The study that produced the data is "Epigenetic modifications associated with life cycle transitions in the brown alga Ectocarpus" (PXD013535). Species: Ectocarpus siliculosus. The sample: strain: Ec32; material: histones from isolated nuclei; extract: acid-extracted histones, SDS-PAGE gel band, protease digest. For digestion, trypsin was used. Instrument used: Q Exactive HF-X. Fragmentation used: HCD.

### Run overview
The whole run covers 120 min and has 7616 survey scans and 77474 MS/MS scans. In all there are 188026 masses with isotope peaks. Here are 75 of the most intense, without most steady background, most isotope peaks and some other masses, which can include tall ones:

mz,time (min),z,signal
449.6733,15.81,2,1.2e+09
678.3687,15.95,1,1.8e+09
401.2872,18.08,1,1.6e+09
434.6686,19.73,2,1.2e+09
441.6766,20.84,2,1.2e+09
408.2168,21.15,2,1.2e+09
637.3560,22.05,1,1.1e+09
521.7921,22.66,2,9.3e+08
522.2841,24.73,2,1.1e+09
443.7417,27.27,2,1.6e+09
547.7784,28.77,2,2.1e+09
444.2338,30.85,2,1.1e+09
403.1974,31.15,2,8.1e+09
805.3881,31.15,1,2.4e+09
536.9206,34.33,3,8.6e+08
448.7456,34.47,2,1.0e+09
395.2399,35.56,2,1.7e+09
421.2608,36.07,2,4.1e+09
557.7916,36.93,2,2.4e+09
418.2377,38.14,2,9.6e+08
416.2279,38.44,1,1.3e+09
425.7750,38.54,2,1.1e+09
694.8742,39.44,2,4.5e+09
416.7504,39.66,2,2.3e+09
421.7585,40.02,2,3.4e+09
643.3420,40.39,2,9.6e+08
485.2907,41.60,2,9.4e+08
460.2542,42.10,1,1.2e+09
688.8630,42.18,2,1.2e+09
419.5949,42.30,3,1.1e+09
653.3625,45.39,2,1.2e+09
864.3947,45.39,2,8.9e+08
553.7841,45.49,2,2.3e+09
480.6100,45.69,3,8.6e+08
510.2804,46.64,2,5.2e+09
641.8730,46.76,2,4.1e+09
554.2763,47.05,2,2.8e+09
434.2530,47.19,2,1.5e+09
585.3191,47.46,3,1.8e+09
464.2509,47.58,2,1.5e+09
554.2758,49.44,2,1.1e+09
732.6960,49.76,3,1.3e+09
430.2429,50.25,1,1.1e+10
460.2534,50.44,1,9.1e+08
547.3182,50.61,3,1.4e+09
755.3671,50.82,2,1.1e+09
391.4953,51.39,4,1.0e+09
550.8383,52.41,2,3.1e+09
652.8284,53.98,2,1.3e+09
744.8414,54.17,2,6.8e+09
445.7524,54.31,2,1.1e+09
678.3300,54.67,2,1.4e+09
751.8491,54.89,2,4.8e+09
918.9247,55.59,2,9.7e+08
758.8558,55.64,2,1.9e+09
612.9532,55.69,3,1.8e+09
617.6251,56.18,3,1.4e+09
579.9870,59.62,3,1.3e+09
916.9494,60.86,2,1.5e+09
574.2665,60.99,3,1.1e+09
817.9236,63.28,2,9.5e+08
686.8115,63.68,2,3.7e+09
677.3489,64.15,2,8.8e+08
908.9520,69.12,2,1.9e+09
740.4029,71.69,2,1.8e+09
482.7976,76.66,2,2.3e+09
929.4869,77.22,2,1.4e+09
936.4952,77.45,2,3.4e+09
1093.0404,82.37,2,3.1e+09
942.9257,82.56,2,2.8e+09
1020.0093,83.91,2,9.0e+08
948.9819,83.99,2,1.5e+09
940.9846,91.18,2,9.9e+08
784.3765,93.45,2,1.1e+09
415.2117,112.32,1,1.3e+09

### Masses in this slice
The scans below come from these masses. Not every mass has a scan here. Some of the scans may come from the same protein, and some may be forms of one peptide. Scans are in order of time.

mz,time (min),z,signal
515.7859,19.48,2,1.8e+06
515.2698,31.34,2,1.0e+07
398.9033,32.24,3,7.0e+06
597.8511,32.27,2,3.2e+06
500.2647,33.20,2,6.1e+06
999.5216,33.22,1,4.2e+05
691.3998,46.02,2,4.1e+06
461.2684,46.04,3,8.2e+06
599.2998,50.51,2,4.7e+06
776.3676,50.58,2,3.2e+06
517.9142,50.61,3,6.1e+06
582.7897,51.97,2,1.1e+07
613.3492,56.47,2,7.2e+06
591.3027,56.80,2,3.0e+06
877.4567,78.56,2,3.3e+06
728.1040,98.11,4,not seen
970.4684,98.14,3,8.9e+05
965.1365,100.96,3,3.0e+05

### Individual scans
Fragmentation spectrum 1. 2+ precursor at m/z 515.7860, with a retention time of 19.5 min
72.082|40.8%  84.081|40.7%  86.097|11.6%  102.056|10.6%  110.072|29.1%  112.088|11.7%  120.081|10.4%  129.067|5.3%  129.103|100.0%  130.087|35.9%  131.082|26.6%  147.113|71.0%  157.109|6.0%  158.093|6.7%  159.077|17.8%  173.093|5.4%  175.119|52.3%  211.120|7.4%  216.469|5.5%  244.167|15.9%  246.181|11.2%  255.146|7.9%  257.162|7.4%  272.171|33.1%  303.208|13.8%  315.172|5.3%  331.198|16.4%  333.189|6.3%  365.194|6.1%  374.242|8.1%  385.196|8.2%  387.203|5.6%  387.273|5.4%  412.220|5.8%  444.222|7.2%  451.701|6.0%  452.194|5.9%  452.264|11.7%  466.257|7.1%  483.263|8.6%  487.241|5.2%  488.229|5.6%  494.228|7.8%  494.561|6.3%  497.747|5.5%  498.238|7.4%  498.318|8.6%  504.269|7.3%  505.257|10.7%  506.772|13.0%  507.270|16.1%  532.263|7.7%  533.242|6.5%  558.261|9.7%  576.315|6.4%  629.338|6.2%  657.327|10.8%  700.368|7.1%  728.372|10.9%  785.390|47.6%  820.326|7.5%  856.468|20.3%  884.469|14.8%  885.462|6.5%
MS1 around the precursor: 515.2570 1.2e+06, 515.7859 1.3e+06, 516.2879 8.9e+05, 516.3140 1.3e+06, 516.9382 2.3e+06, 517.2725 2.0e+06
Best candidate: ARTDNVAGVK, 99%
Fragment assignments:
129.103 → y1-18
147.113 → y1
785.390 → b8
72.082 → imm. V
84.081 → imm. K-17
130.087 → y1-17
856.468 → a9
507.270 → prec-17(2+)
884.469 → b9
303.208 → y3
506.772 → prec-18(2+)
112.088 → imm. R-17
246.181 → y2
728.372 → b7
657.327 → b6
558.261 → b5
374.242 → y4
211.120 → b2-17
444.222 → b4
629.338 → a6

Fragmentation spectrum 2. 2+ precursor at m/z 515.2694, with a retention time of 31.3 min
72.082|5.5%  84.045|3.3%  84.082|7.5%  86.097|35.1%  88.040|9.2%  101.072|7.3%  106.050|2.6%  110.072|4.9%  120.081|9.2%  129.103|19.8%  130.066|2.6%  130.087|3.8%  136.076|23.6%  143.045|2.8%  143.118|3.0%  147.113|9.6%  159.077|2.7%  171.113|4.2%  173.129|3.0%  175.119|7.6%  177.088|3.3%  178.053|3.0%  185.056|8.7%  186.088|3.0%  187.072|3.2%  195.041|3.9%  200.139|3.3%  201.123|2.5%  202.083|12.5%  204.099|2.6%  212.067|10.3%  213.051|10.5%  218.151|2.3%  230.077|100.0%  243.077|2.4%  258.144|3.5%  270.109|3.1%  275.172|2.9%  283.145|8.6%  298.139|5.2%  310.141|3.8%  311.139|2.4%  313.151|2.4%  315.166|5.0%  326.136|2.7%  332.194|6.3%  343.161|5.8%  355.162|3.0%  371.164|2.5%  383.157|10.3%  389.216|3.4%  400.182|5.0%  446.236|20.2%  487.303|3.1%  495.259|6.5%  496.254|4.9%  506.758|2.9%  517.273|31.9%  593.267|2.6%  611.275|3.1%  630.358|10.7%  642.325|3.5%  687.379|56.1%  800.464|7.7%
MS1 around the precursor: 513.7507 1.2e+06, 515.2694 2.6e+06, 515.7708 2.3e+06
Best candidate: DNIGLAGGGQK, 99%
Fragment assignments:
230.077 → b2
687.379 → y8
86.097 → imm. L/I
517.273 → y6
446.236 → y5
129.103 → y1-18
202.083 → a2
630.358 → y7
213.051 → b2-17
212.067 → b2-18
383.157 → b4-17
147.113 → y1
88.040 → a1
800.464 → y9
84.082 → imm. K-17
101.072 → imm. Q
495.259 → b5-18
332.194 → y3
343.161 → b3
315.166 → a3
400.182 → b4
171.113 → internal-IG
130.087 → y1-17
258.144 → y2-17
389.216 → y4
84.045 → imm. Q-17
143.118 → internal-IG-28
186.088 → internal-GQ
275.172 → y2
506.758 → prec-17(2+)
326.136 → b3-17

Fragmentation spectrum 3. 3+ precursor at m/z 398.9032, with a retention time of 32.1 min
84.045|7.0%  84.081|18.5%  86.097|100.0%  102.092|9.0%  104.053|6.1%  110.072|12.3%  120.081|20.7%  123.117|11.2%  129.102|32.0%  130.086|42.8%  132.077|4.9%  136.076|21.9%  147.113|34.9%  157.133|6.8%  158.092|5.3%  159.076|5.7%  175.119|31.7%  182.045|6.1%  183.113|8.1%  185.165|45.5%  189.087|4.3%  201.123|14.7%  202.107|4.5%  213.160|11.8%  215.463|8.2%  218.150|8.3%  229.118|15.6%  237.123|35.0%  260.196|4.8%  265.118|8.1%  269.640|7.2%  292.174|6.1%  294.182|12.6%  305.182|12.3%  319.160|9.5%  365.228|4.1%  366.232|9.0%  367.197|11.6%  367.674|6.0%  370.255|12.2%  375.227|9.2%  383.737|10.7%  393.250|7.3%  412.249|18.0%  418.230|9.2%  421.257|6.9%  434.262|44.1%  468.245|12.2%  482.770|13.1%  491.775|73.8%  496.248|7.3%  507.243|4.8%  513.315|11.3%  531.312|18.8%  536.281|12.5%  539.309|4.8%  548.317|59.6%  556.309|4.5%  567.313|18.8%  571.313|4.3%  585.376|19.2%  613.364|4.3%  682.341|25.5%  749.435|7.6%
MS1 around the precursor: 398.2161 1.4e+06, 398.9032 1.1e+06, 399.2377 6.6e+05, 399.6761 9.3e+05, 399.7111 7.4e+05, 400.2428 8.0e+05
Best candidate: VLDTPRPAAVR, 99%
Fragment assignments:
86.097 → imm. L/I
491.775 → y9(2+)
548.317 → y10(2+)
185.165 → a2
434.262 → y8(2+)
175.119 → y1
229.118 → internal-LD
201.123 → internal-LD-28
482.770 → y9-18(2+)
213.160 → b2
513.315 → y5
383.737 → y7(2+)
375.227 → y7-17(2+)
749.435 → y7-17
158.092 → y1-17
539.309 → y10-18(2+)

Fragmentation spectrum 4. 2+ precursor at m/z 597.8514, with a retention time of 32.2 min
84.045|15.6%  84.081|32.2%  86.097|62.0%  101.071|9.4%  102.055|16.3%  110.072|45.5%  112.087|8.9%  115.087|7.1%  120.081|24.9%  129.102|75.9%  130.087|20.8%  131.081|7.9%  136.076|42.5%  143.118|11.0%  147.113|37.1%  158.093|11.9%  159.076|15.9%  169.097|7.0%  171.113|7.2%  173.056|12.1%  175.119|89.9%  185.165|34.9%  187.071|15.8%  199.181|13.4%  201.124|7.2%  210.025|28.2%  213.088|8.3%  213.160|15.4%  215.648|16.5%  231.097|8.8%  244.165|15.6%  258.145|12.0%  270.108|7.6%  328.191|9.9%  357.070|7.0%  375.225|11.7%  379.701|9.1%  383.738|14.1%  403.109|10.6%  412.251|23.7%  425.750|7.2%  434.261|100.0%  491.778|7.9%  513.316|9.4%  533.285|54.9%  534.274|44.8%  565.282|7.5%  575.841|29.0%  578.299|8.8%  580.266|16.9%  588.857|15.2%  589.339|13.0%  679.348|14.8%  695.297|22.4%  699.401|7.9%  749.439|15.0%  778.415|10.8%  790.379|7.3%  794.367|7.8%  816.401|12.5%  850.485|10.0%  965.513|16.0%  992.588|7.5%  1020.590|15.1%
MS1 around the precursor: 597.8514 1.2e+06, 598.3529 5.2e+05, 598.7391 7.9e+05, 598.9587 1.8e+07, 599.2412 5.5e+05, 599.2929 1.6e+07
The same neutral mass as scan 3, in a different charge state and at about the same time. The peaks in common include scan 3's b2, y1, y5, y7(2+), y8(2+) and y9(2+).
Best candidate: VLDTPRPAAVR, 98%
Fragment assignments:
434.261 → y8(2+)
175.119 → y1
86.097 → imm. L/I
185.165 → a2
965.513 → y9-17
213.160 → b2
588.857 → prec-18(2+)
1020.590 → b10
749.439 → y7-17
383.738 → y7(2+)
589.339 → prec-17(2+)
158.093 → y1-17
375.225 → y7-17(2+)
850.485 → b8
328.191 → b3
513.316 → y5
112.087 → imm. R-17
491.778 → y9(2+)
992.588 → a10
425.750 → b8(2+)

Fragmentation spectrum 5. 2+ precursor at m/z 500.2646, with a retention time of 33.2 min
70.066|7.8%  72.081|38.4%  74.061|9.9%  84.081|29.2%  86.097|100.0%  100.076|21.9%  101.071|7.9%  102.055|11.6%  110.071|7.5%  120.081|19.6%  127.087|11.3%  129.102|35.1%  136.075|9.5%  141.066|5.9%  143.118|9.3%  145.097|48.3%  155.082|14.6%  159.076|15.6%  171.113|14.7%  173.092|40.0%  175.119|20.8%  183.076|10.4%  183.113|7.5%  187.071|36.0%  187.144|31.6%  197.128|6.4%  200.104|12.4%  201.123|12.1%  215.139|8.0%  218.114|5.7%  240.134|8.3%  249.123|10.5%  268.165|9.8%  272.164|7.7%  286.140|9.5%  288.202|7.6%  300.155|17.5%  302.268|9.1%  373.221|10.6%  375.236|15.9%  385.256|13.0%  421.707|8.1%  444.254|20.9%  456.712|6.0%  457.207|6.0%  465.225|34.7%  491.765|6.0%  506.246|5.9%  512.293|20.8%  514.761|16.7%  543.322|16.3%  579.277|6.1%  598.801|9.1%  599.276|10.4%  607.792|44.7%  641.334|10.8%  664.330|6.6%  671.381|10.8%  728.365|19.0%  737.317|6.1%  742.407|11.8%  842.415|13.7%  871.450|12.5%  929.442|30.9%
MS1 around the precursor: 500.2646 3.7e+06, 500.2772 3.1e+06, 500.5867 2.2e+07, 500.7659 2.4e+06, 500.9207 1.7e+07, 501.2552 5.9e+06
Best candidate: [+42.0106]-SAQQVAPTR, 99%
Fragment assignments:
173.092 → a2
72.081 → imm. V
444.254 → y4
175.119 → y1
543.322 → y5
102.055 → a1
671.381 → y6
373.221 → y3
183.076 → b2-18
74.061 → imm. T
101.071 → imm. Q
70.066 → imm. P
272.164 → y5(2+)
457.207 → b4
Apparently also in the isolation window: ATLGEVSNSEHSLR, charge 3, m/z 500.59; its peaks: y2 288.202, y3 375.236, y4 512.293, y5 641.334, y6 728.365, y8 929.442

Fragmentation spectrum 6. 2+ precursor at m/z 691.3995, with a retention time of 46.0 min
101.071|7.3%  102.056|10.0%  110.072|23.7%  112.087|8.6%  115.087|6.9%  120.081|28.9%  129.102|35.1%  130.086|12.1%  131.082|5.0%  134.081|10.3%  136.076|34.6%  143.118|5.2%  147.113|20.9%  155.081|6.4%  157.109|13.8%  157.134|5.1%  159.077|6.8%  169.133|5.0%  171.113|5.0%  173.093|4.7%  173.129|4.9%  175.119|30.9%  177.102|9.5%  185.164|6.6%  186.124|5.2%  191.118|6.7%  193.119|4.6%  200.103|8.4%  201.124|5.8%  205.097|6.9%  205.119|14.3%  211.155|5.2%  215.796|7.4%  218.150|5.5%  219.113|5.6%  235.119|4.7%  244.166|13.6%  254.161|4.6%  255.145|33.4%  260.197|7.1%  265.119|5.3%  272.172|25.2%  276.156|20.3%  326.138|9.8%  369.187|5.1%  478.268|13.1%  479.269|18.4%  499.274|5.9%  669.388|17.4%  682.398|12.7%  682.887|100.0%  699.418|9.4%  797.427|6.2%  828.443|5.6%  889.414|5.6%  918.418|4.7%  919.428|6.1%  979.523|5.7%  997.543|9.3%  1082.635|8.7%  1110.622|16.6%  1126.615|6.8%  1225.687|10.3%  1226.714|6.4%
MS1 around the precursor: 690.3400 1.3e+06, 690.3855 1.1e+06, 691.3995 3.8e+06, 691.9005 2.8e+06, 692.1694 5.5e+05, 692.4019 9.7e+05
Best candidate: RVNALENVTIPR, 99%
Fragment assignments:
682.887 → prec-17(2+)
255.145 → y2-17
175.119 → y1
272.172 → y2
1110.622 → b10
157.109 → y1-18
682.398 → prec-18(2+)
1225.687 → y11
102.056 → imm. E
699.418 → y6
997.543 → b9
1082.635 → a10
112.087 → imm. R-17
1126.615 → y10
797.427 → b7
499.274 → b9(2+)
979.523 → b9-18
254.161 → y2-18

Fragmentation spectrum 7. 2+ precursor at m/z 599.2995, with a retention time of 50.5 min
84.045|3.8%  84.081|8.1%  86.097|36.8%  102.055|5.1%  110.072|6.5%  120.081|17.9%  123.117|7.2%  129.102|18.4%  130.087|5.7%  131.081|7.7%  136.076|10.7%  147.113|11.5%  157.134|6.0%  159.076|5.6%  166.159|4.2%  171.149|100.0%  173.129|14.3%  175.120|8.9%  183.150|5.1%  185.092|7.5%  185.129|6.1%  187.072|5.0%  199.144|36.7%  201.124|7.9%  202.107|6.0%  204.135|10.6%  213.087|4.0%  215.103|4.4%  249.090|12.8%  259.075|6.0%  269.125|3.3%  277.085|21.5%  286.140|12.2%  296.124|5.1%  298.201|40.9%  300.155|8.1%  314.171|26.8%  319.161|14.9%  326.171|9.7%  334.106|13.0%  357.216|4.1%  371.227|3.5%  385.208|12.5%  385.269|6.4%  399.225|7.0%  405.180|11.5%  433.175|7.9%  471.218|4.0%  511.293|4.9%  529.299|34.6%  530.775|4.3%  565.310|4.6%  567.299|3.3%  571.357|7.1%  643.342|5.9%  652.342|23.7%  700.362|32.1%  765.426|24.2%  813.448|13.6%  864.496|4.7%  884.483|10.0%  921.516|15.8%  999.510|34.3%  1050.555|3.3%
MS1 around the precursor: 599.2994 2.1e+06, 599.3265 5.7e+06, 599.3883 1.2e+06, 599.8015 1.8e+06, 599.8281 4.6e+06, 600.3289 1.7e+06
Best candidate: M[+15.9949]EGVISYINR, 99%
Fragment assignments:
86.097 → imm. L/I
765.426 → y6
652.342 → y5
277.085 → b2
921.516 → y8
334.106 → b3
249.090 → a2
286.140 → internal-EGV
405.180 → a4
136.076 → imm. Y
175.120 → y1
433.175 → b4
399.225 → internal-EGVI
259.075 → b2-18
102.055 → imm. E
864.496 → y7
565.310 → y4
357.216 → internal-GVIS
213.087 → b2-64
84.045 → imm. E-18
567.299 → prec-64(2+)
1050.555 → y9

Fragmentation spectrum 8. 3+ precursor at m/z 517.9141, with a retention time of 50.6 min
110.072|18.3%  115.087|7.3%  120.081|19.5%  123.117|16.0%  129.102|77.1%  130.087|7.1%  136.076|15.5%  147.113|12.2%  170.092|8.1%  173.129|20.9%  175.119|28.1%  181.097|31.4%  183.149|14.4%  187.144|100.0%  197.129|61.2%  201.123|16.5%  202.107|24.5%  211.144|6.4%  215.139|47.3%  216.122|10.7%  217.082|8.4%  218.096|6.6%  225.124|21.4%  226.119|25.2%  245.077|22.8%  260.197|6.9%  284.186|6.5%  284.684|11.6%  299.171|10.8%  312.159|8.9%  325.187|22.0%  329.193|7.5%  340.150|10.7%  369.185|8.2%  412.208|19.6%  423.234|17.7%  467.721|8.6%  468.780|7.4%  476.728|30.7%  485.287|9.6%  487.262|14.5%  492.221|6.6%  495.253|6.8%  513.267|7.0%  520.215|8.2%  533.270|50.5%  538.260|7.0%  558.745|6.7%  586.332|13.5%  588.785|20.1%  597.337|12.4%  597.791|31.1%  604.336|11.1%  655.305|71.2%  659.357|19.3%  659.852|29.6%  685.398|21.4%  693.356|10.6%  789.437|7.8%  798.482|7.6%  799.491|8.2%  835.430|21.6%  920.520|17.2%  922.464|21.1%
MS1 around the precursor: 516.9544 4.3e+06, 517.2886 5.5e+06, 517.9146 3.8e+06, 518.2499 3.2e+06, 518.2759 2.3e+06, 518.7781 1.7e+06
Best candidate: ELDELEREDFTR, 99%
Fragment assignments:
655.305 → y10(2+)
533.270 → y8(2+)
215.139 → a2
597.791 → y9(2+)
476.728 → y7(2+)
175.119 → y1
225.124 → b2-18
588.785 → y9-18(2+)
412.208 → y6(2+)
120.081 → imm. F
423.234 → y3
340.150 → b3-18
467.721 → y7-18(2+)
538.260 → y4

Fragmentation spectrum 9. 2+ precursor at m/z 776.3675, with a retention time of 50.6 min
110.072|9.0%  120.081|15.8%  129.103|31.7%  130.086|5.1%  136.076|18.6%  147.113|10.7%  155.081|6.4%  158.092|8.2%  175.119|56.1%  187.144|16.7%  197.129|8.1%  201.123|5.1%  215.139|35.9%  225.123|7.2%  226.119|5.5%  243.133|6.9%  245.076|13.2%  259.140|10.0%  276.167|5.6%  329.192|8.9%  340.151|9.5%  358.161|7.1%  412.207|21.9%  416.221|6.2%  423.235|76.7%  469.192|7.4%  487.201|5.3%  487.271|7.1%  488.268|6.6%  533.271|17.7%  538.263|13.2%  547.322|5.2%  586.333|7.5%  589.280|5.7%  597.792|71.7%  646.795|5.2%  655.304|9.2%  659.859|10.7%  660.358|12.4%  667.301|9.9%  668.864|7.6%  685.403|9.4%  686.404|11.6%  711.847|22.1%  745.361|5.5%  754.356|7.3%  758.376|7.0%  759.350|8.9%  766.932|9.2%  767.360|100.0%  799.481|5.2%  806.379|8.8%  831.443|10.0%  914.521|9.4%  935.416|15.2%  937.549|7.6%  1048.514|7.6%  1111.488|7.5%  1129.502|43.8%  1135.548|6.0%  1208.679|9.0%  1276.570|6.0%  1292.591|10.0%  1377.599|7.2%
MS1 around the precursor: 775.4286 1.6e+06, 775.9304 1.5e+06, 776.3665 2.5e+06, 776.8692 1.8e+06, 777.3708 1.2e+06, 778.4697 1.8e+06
Same neutral mass as scan 8, in a different charge state and at about the same time. Recurring here: scan 8's y1, y3, y4, y6(2+), y8(2+), y9(2+) and y10(2+).
Best candidate: ELDELEREDFTR, 99%
Fragment assignments:
767.360 → prec-18(2+)
423.235 → y3
597.792 → y9(2+)
175.119 → y1
1129.502 → b9
215.139 → a2
711.847 → y11(2+)
412.207 → y6(2+)
533.271 → y8(2+)
120.081 → imm. F
935.416 → y7-17
245.076 → internal-DE
538.263 → y4
259.140 → y2-17
667.301 → y5
340.151 → b3-18
655.304 → y10(2+)
806.379 → y6-17
158.092 → y1-17
1048.514 → y8-17
1111.488 → b9-18
469.192 → b4-18
225.123 → b2-18
358.161 → b3
243.133 → b2
1276.570 → b10
589.280 → y9-17(2+)
276.167 → y2
487.201 → b4
646.795 → y10-17(2+)

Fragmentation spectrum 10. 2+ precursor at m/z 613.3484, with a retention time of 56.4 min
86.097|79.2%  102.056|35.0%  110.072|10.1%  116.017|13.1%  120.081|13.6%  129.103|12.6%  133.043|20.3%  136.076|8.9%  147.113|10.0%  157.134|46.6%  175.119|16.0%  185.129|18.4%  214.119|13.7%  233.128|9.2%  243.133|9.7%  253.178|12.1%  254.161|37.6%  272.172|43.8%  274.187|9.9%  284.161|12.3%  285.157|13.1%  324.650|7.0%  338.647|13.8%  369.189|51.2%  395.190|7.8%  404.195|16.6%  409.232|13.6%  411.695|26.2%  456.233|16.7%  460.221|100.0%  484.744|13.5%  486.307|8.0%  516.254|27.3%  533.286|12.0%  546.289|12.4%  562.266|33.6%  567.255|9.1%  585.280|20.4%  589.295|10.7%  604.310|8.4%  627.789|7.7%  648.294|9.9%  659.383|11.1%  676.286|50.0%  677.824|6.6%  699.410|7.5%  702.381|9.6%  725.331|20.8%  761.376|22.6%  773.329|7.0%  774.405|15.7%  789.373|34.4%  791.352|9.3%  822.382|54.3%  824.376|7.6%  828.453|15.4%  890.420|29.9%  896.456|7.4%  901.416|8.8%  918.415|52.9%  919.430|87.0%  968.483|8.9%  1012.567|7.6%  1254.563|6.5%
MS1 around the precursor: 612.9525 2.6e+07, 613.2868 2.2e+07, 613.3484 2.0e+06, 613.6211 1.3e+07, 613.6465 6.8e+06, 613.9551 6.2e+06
Compared with scan 6, the neutral mass is about 156.10 Da lighter. Recurring here: scan 6's y1, y2 and y6.
Best candidate: VNALENVTIPR, 99%
Fragment assignments:
86.097 → imm. L/I
272.172 → y2
254.161 → y2-18
102.056 → imm. E
175.119 → y1
828.453 → y7
214.119 → b2
285.157 → b3
486.307 → y4
1012.567 → y9
699.410 → y6

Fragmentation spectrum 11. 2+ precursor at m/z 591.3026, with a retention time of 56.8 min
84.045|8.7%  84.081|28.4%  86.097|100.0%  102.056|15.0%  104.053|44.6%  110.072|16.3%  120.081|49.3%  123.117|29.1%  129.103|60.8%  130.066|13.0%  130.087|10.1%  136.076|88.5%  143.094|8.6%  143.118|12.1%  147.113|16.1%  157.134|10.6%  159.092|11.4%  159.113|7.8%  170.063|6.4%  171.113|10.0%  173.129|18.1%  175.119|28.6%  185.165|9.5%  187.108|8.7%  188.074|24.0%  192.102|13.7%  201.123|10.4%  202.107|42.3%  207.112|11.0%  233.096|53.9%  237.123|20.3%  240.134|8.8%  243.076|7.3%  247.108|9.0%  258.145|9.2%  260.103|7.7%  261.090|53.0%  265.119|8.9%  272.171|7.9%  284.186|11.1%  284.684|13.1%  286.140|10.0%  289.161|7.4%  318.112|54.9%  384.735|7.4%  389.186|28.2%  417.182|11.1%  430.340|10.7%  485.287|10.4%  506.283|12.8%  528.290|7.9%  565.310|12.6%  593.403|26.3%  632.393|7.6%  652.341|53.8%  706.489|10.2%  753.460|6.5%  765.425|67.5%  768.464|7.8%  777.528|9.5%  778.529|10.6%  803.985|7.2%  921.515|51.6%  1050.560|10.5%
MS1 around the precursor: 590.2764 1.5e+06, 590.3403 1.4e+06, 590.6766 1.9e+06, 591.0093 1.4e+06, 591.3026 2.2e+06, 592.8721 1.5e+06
Compared with scan 7, the neutral mass is about 15.99 Da lighter. Recurring here: scan 7's y1, y4, y5, y6, y8 and y9. Shifted by that mass: scan 7's b2 to 261.090, b3 to 318.112, b4 to 417.182.
Best candidate: MEGVISYINR, 99%
Fragment assignments:
86.097 → imm. L/I
136.076 → imm. Y
765.425 → y6
318.112 → b3
233.096 → a2
652.341 → y5
261.090 → b2
921.515 → y8
104.053 → imm. M
175.119 → y1
389.186 → a4
173.129 → internal-IS-28
102.056 → imm. E
565.310 → y4
417.182 → b4
1050.560 → y9
201.123 → internal-IS
286.140 → internal-EGV
84.045 → imm. E-18
289.161 → y2

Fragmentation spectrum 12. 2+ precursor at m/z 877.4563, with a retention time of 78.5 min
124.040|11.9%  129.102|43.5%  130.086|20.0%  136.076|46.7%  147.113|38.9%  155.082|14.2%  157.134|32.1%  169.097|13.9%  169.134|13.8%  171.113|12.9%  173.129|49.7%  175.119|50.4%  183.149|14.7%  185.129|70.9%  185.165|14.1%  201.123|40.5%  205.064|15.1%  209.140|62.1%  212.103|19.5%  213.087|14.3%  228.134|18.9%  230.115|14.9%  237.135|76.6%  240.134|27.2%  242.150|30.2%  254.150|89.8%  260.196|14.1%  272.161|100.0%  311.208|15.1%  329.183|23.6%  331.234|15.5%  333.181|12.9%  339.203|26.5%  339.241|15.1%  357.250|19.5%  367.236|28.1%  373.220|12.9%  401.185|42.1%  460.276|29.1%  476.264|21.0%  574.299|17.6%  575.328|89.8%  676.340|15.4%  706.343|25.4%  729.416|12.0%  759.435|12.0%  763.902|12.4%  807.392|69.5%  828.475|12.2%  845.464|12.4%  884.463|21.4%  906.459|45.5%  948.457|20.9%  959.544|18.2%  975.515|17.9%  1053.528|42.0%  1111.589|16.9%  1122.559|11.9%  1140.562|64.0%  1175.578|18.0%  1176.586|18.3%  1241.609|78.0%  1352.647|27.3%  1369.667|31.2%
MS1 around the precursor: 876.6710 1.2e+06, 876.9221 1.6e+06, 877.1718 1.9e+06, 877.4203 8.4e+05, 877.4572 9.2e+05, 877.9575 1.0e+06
Best candidate: LASLQTSFVTMDEALK, 99%
Fragment assignments:
272.161 → b3
254.150 → b3-18
1241.609 → y11
185.129 → b2
807.392 → y7
1140.562 → y10
173.129 → internal-SL-28
906.459 → y8
129.102 → y1-18
1053.528 → y9
201.123 → internal-SL
147.113 → y1
157.134 → a2
1369.667 → y12
242.150 → internal-LQ
460.276 → y4
367.236 → b4-18
1352.647 → y12-17
706.343 → y6
329.183 → internal-SLQ
130.086 → y1-17
212.103 → internal-QT-18
331.234 → y3
230.115 → internal-QT
260.196 → y2
1122.559 → y10-18

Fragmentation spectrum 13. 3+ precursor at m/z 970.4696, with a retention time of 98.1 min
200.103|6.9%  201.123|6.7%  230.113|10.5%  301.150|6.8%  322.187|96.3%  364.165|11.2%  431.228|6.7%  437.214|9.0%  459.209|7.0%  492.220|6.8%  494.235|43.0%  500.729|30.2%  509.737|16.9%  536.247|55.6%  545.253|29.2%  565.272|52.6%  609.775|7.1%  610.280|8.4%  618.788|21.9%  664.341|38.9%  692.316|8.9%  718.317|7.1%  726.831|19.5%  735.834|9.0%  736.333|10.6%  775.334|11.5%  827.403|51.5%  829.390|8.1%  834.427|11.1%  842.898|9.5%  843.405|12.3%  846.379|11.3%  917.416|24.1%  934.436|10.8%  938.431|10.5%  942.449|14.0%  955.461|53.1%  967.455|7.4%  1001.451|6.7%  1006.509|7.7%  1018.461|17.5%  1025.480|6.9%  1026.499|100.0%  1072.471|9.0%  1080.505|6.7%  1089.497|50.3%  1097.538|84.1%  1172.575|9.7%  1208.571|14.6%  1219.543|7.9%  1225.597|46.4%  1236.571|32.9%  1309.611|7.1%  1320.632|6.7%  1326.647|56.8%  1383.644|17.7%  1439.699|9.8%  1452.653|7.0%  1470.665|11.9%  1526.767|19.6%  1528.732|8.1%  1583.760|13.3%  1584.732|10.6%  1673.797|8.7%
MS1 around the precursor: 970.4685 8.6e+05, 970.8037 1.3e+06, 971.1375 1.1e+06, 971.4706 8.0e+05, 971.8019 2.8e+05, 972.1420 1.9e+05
Best candidate: QVM[+15.9949]REDAATAFFSLTQAAQYVAGDFR, 99%
Fragment assignments:
1026.499 → y9
322.187 → y2
1097.538 → y10
1326.647 → y12
536.247 → b10-18(2+)
955.461 → y8
565.272 → y5
827.403 → y7
1089.497 → b10
1225.597 → y11
494.235 → y4
664.341 → y6
1236.571 → b11
500.729 → b9-18(2+)
545.253 → b10(2+)
917.416 → b8
618.788 → b11(2+)
1526.767 → y14
726.831 → b13-18(2+)
1383.644 → b12
1018.461 → b9
509.737 → b9(2+)
1208.571 → b22(2+)
942.449 → b17(2+)
1583.760 → b14
843.405 → b15(2+) isotope
1470.665 → b13
775.334 → b6
846.379 → b7
736.333 → b13(2+) isotope
938.431 → y8-17
230.113 → internal-TQ
1172.575 → b11-64
842.898 → b15(2+)
437.214 → y3
1072.471 → b10-17
735.834 → b13(2+)
692.316 → b12(2+)
610.280 → b11-17(2+)
1219.543 → b11-17
1309.611 → y12-17
609.775 → b11-18(2+)
1452.653 → b13-18
459.209 → b8(2+)
200.103 → internal-QA
301.150 → internal-TQA
1080.505 → y10-17
201.123 → internal-SL

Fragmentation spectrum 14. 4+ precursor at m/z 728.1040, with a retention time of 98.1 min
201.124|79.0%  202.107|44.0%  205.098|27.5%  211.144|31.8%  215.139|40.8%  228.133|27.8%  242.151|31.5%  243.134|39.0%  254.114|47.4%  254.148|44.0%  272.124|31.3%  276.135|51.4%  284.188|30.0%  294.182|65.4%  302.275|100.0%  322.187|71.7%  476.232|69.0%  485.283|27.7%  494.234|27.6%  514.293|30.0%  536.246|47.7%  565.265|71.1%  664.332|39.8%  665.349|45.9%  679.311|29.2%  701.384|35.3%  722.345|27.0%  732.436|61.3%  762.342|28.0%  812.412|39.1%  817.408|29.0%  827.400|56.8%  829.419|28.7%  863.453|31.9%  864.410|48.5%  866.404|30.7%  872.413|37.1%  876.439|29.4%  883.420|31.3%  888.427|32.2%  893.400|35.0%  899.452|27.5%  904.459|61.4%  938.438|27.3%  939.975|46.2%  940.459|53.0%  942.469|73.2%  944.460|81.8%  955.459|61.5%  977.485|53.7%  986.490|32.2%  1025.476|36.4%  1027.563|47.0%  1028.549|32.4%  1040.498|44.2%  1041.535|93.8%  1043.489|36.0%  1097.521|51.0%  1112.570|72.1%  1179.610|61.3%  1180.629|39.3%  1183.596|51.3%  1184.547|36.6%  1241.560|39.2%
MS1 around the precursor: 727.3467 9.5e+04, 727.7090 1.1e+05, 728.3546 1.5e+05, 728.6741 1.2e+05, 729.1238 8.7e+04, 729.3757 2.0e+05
Same neutral mass as scan 13, at another charge and at about the same time. The peaks in common include scan 13's b17(2+), y2, y4, y5, y6, y7, y8 and y10.
Best candidate: QVM[+15.9949]REDAATAFFSLTQAAQYVAGDFR, 90%
Fragment assignments:
942.469 → b17(2+)
322.187 → y2
565.265 → y5
476.232 → y4-18
955.459 → y8
827.400 → y7
1097.521 → y10
536.246 → b10-18(2+)
664.332 → y6
228.133 → b2
494.234 → y4
938.438 → y8-17

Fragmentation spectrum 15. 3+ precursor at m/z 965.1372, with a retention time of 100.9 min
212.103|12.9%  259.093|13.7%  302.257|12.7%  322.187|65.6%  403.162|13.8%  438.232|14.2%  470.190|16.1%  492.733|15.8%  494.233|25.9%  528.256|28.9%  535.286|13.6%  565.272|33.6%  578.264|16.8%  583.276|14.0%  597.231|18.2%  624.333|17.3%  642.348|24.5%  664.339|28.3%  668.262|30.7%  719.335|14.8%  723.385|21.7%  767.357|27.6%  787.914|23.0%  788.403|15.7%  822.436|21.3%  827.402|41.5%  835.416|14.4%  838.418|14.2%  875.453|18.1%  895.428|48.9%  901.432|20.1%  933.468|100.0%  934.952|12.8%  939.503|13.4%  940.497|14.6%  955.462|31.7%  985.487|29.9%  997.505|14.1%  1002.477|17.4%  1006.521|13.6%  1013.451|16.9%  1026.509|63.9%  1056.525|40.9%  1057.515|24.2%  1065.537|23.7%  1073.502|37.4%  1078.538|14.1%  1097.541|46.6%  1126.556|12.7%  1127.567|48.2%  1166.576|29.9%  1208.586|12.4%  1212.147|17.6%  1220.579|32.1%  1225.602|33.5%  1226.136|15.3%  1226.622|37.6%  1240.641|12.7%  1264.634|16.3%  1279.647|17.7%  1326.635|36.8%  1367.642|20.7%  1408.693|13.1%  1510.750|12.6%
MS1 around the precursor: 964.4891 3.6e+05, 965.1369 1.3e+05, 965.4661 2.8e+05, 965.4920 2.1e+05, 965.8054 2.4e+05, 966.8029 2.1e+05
Relative to scan 14, this peptide measures about 16.00 Da lighter. The peaks in common include that scan's y2, y4, y5, y6, y7, y8 and y10.
Best candidate: QVMREDAATAFFSLTQAAQYVAGDFR, 99%
Fragment assignments:
322.187 → y2
1026.509 → y9
1097.541 → y10
827.402 → y7
1073.502 → b10
1326.635 → y12
565.272 → y5
1225.602 → y11
1220.579 → b11
955.462 → y8
528.256 → b10-18(2+)
664.339 → y6
494.233 → y4
1367.642 → b12
901.432 → b8
1002.477 → b9
492.733 → b9-18(2+)
719.335 → b13-17(2+)
1208.586 → y11-17
Apparently also in the isolation window: VGVDVATPVTGPEADVM[+15.9949]LAAYYAAEVAAK, charge 3, m/z 965.49; its peaks: b7 642.348, y8 822.436, y11 1127.567, b15 1408.693

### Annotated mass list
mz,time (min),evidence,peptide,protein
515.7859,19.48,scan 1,ARTDNVAGVK,Uncharacterized protein (D7FLL6)
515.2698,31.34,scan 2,DNIGLAGGGQK,Uncharacterized protein (D7FLL6)
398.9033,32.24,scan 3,VLDTPRPAAVR,Uncharacterized protein (D7FLL6)
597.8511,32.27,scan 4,VLDTPRPAAVR,Uncharacterized protein (D7FLL6)
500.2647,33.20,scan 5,[+42.0106]-SAQQVAPTR,Uncharacterized protein (D7FLL6)
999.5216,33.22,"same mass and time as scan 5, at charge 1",[+42.0106]-SAQQVAPTR,Uncharacterized protein (D7FLL6)
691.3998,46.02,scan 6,RVNALENVTIPR,Uncharacterized protein (D7FLL6)
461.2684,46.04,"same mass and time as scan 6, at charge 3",RVNALENVTIPR,Uncharacterized protein (D7FLL6)
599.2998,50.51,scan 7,M[+15.9949]EGVISYINR,Uncharacterized protein (D7FLL6)
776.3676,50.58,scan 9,ELDELEREDFTR,Uncharacterized protein (D7FLL6)
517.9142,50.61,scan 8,ELDELEREDFTR,Uncharacterized protein (D7FLL6)
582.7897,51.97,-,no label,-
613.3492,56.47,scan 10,VNALENVTIPR,Uncharacterized protein (D7FLL6)
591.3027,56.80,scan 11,MEGVISYINR,Uncharacterized protein (D7FLL6)
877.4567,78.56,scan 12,LASLQTSFVTMDEALK,Uncharacterized protein (D7FLL6)
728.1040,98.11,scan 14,QVM[+15.9949]REDAATAFFSLTQAAQYVAGDFR,Uncharacterized protein (D7FLL6)
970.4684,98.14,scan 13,QVM[+15.9949]REDAATAFFSLTQAAQYVAGDFR,Uncharacterized protein (D7FLL6)
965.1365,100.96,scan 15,QVMREDAATAFFSLTQAAQYVAGDFR,Uncharacterized protein (D7FLL6)

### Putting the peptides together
- Scans 1, 2, 3, 4, 5, 6, 7, 8, 9, 10, 11, 12, 13, 14 and 15: 10 peptides of Uncharacterized protein (Esi_0016_0133, D7FLL6). These scans cover residues 2-10, 53-78, 81-91, 94-103, 118-128, 146-161 and 166-199 of its 261 residues.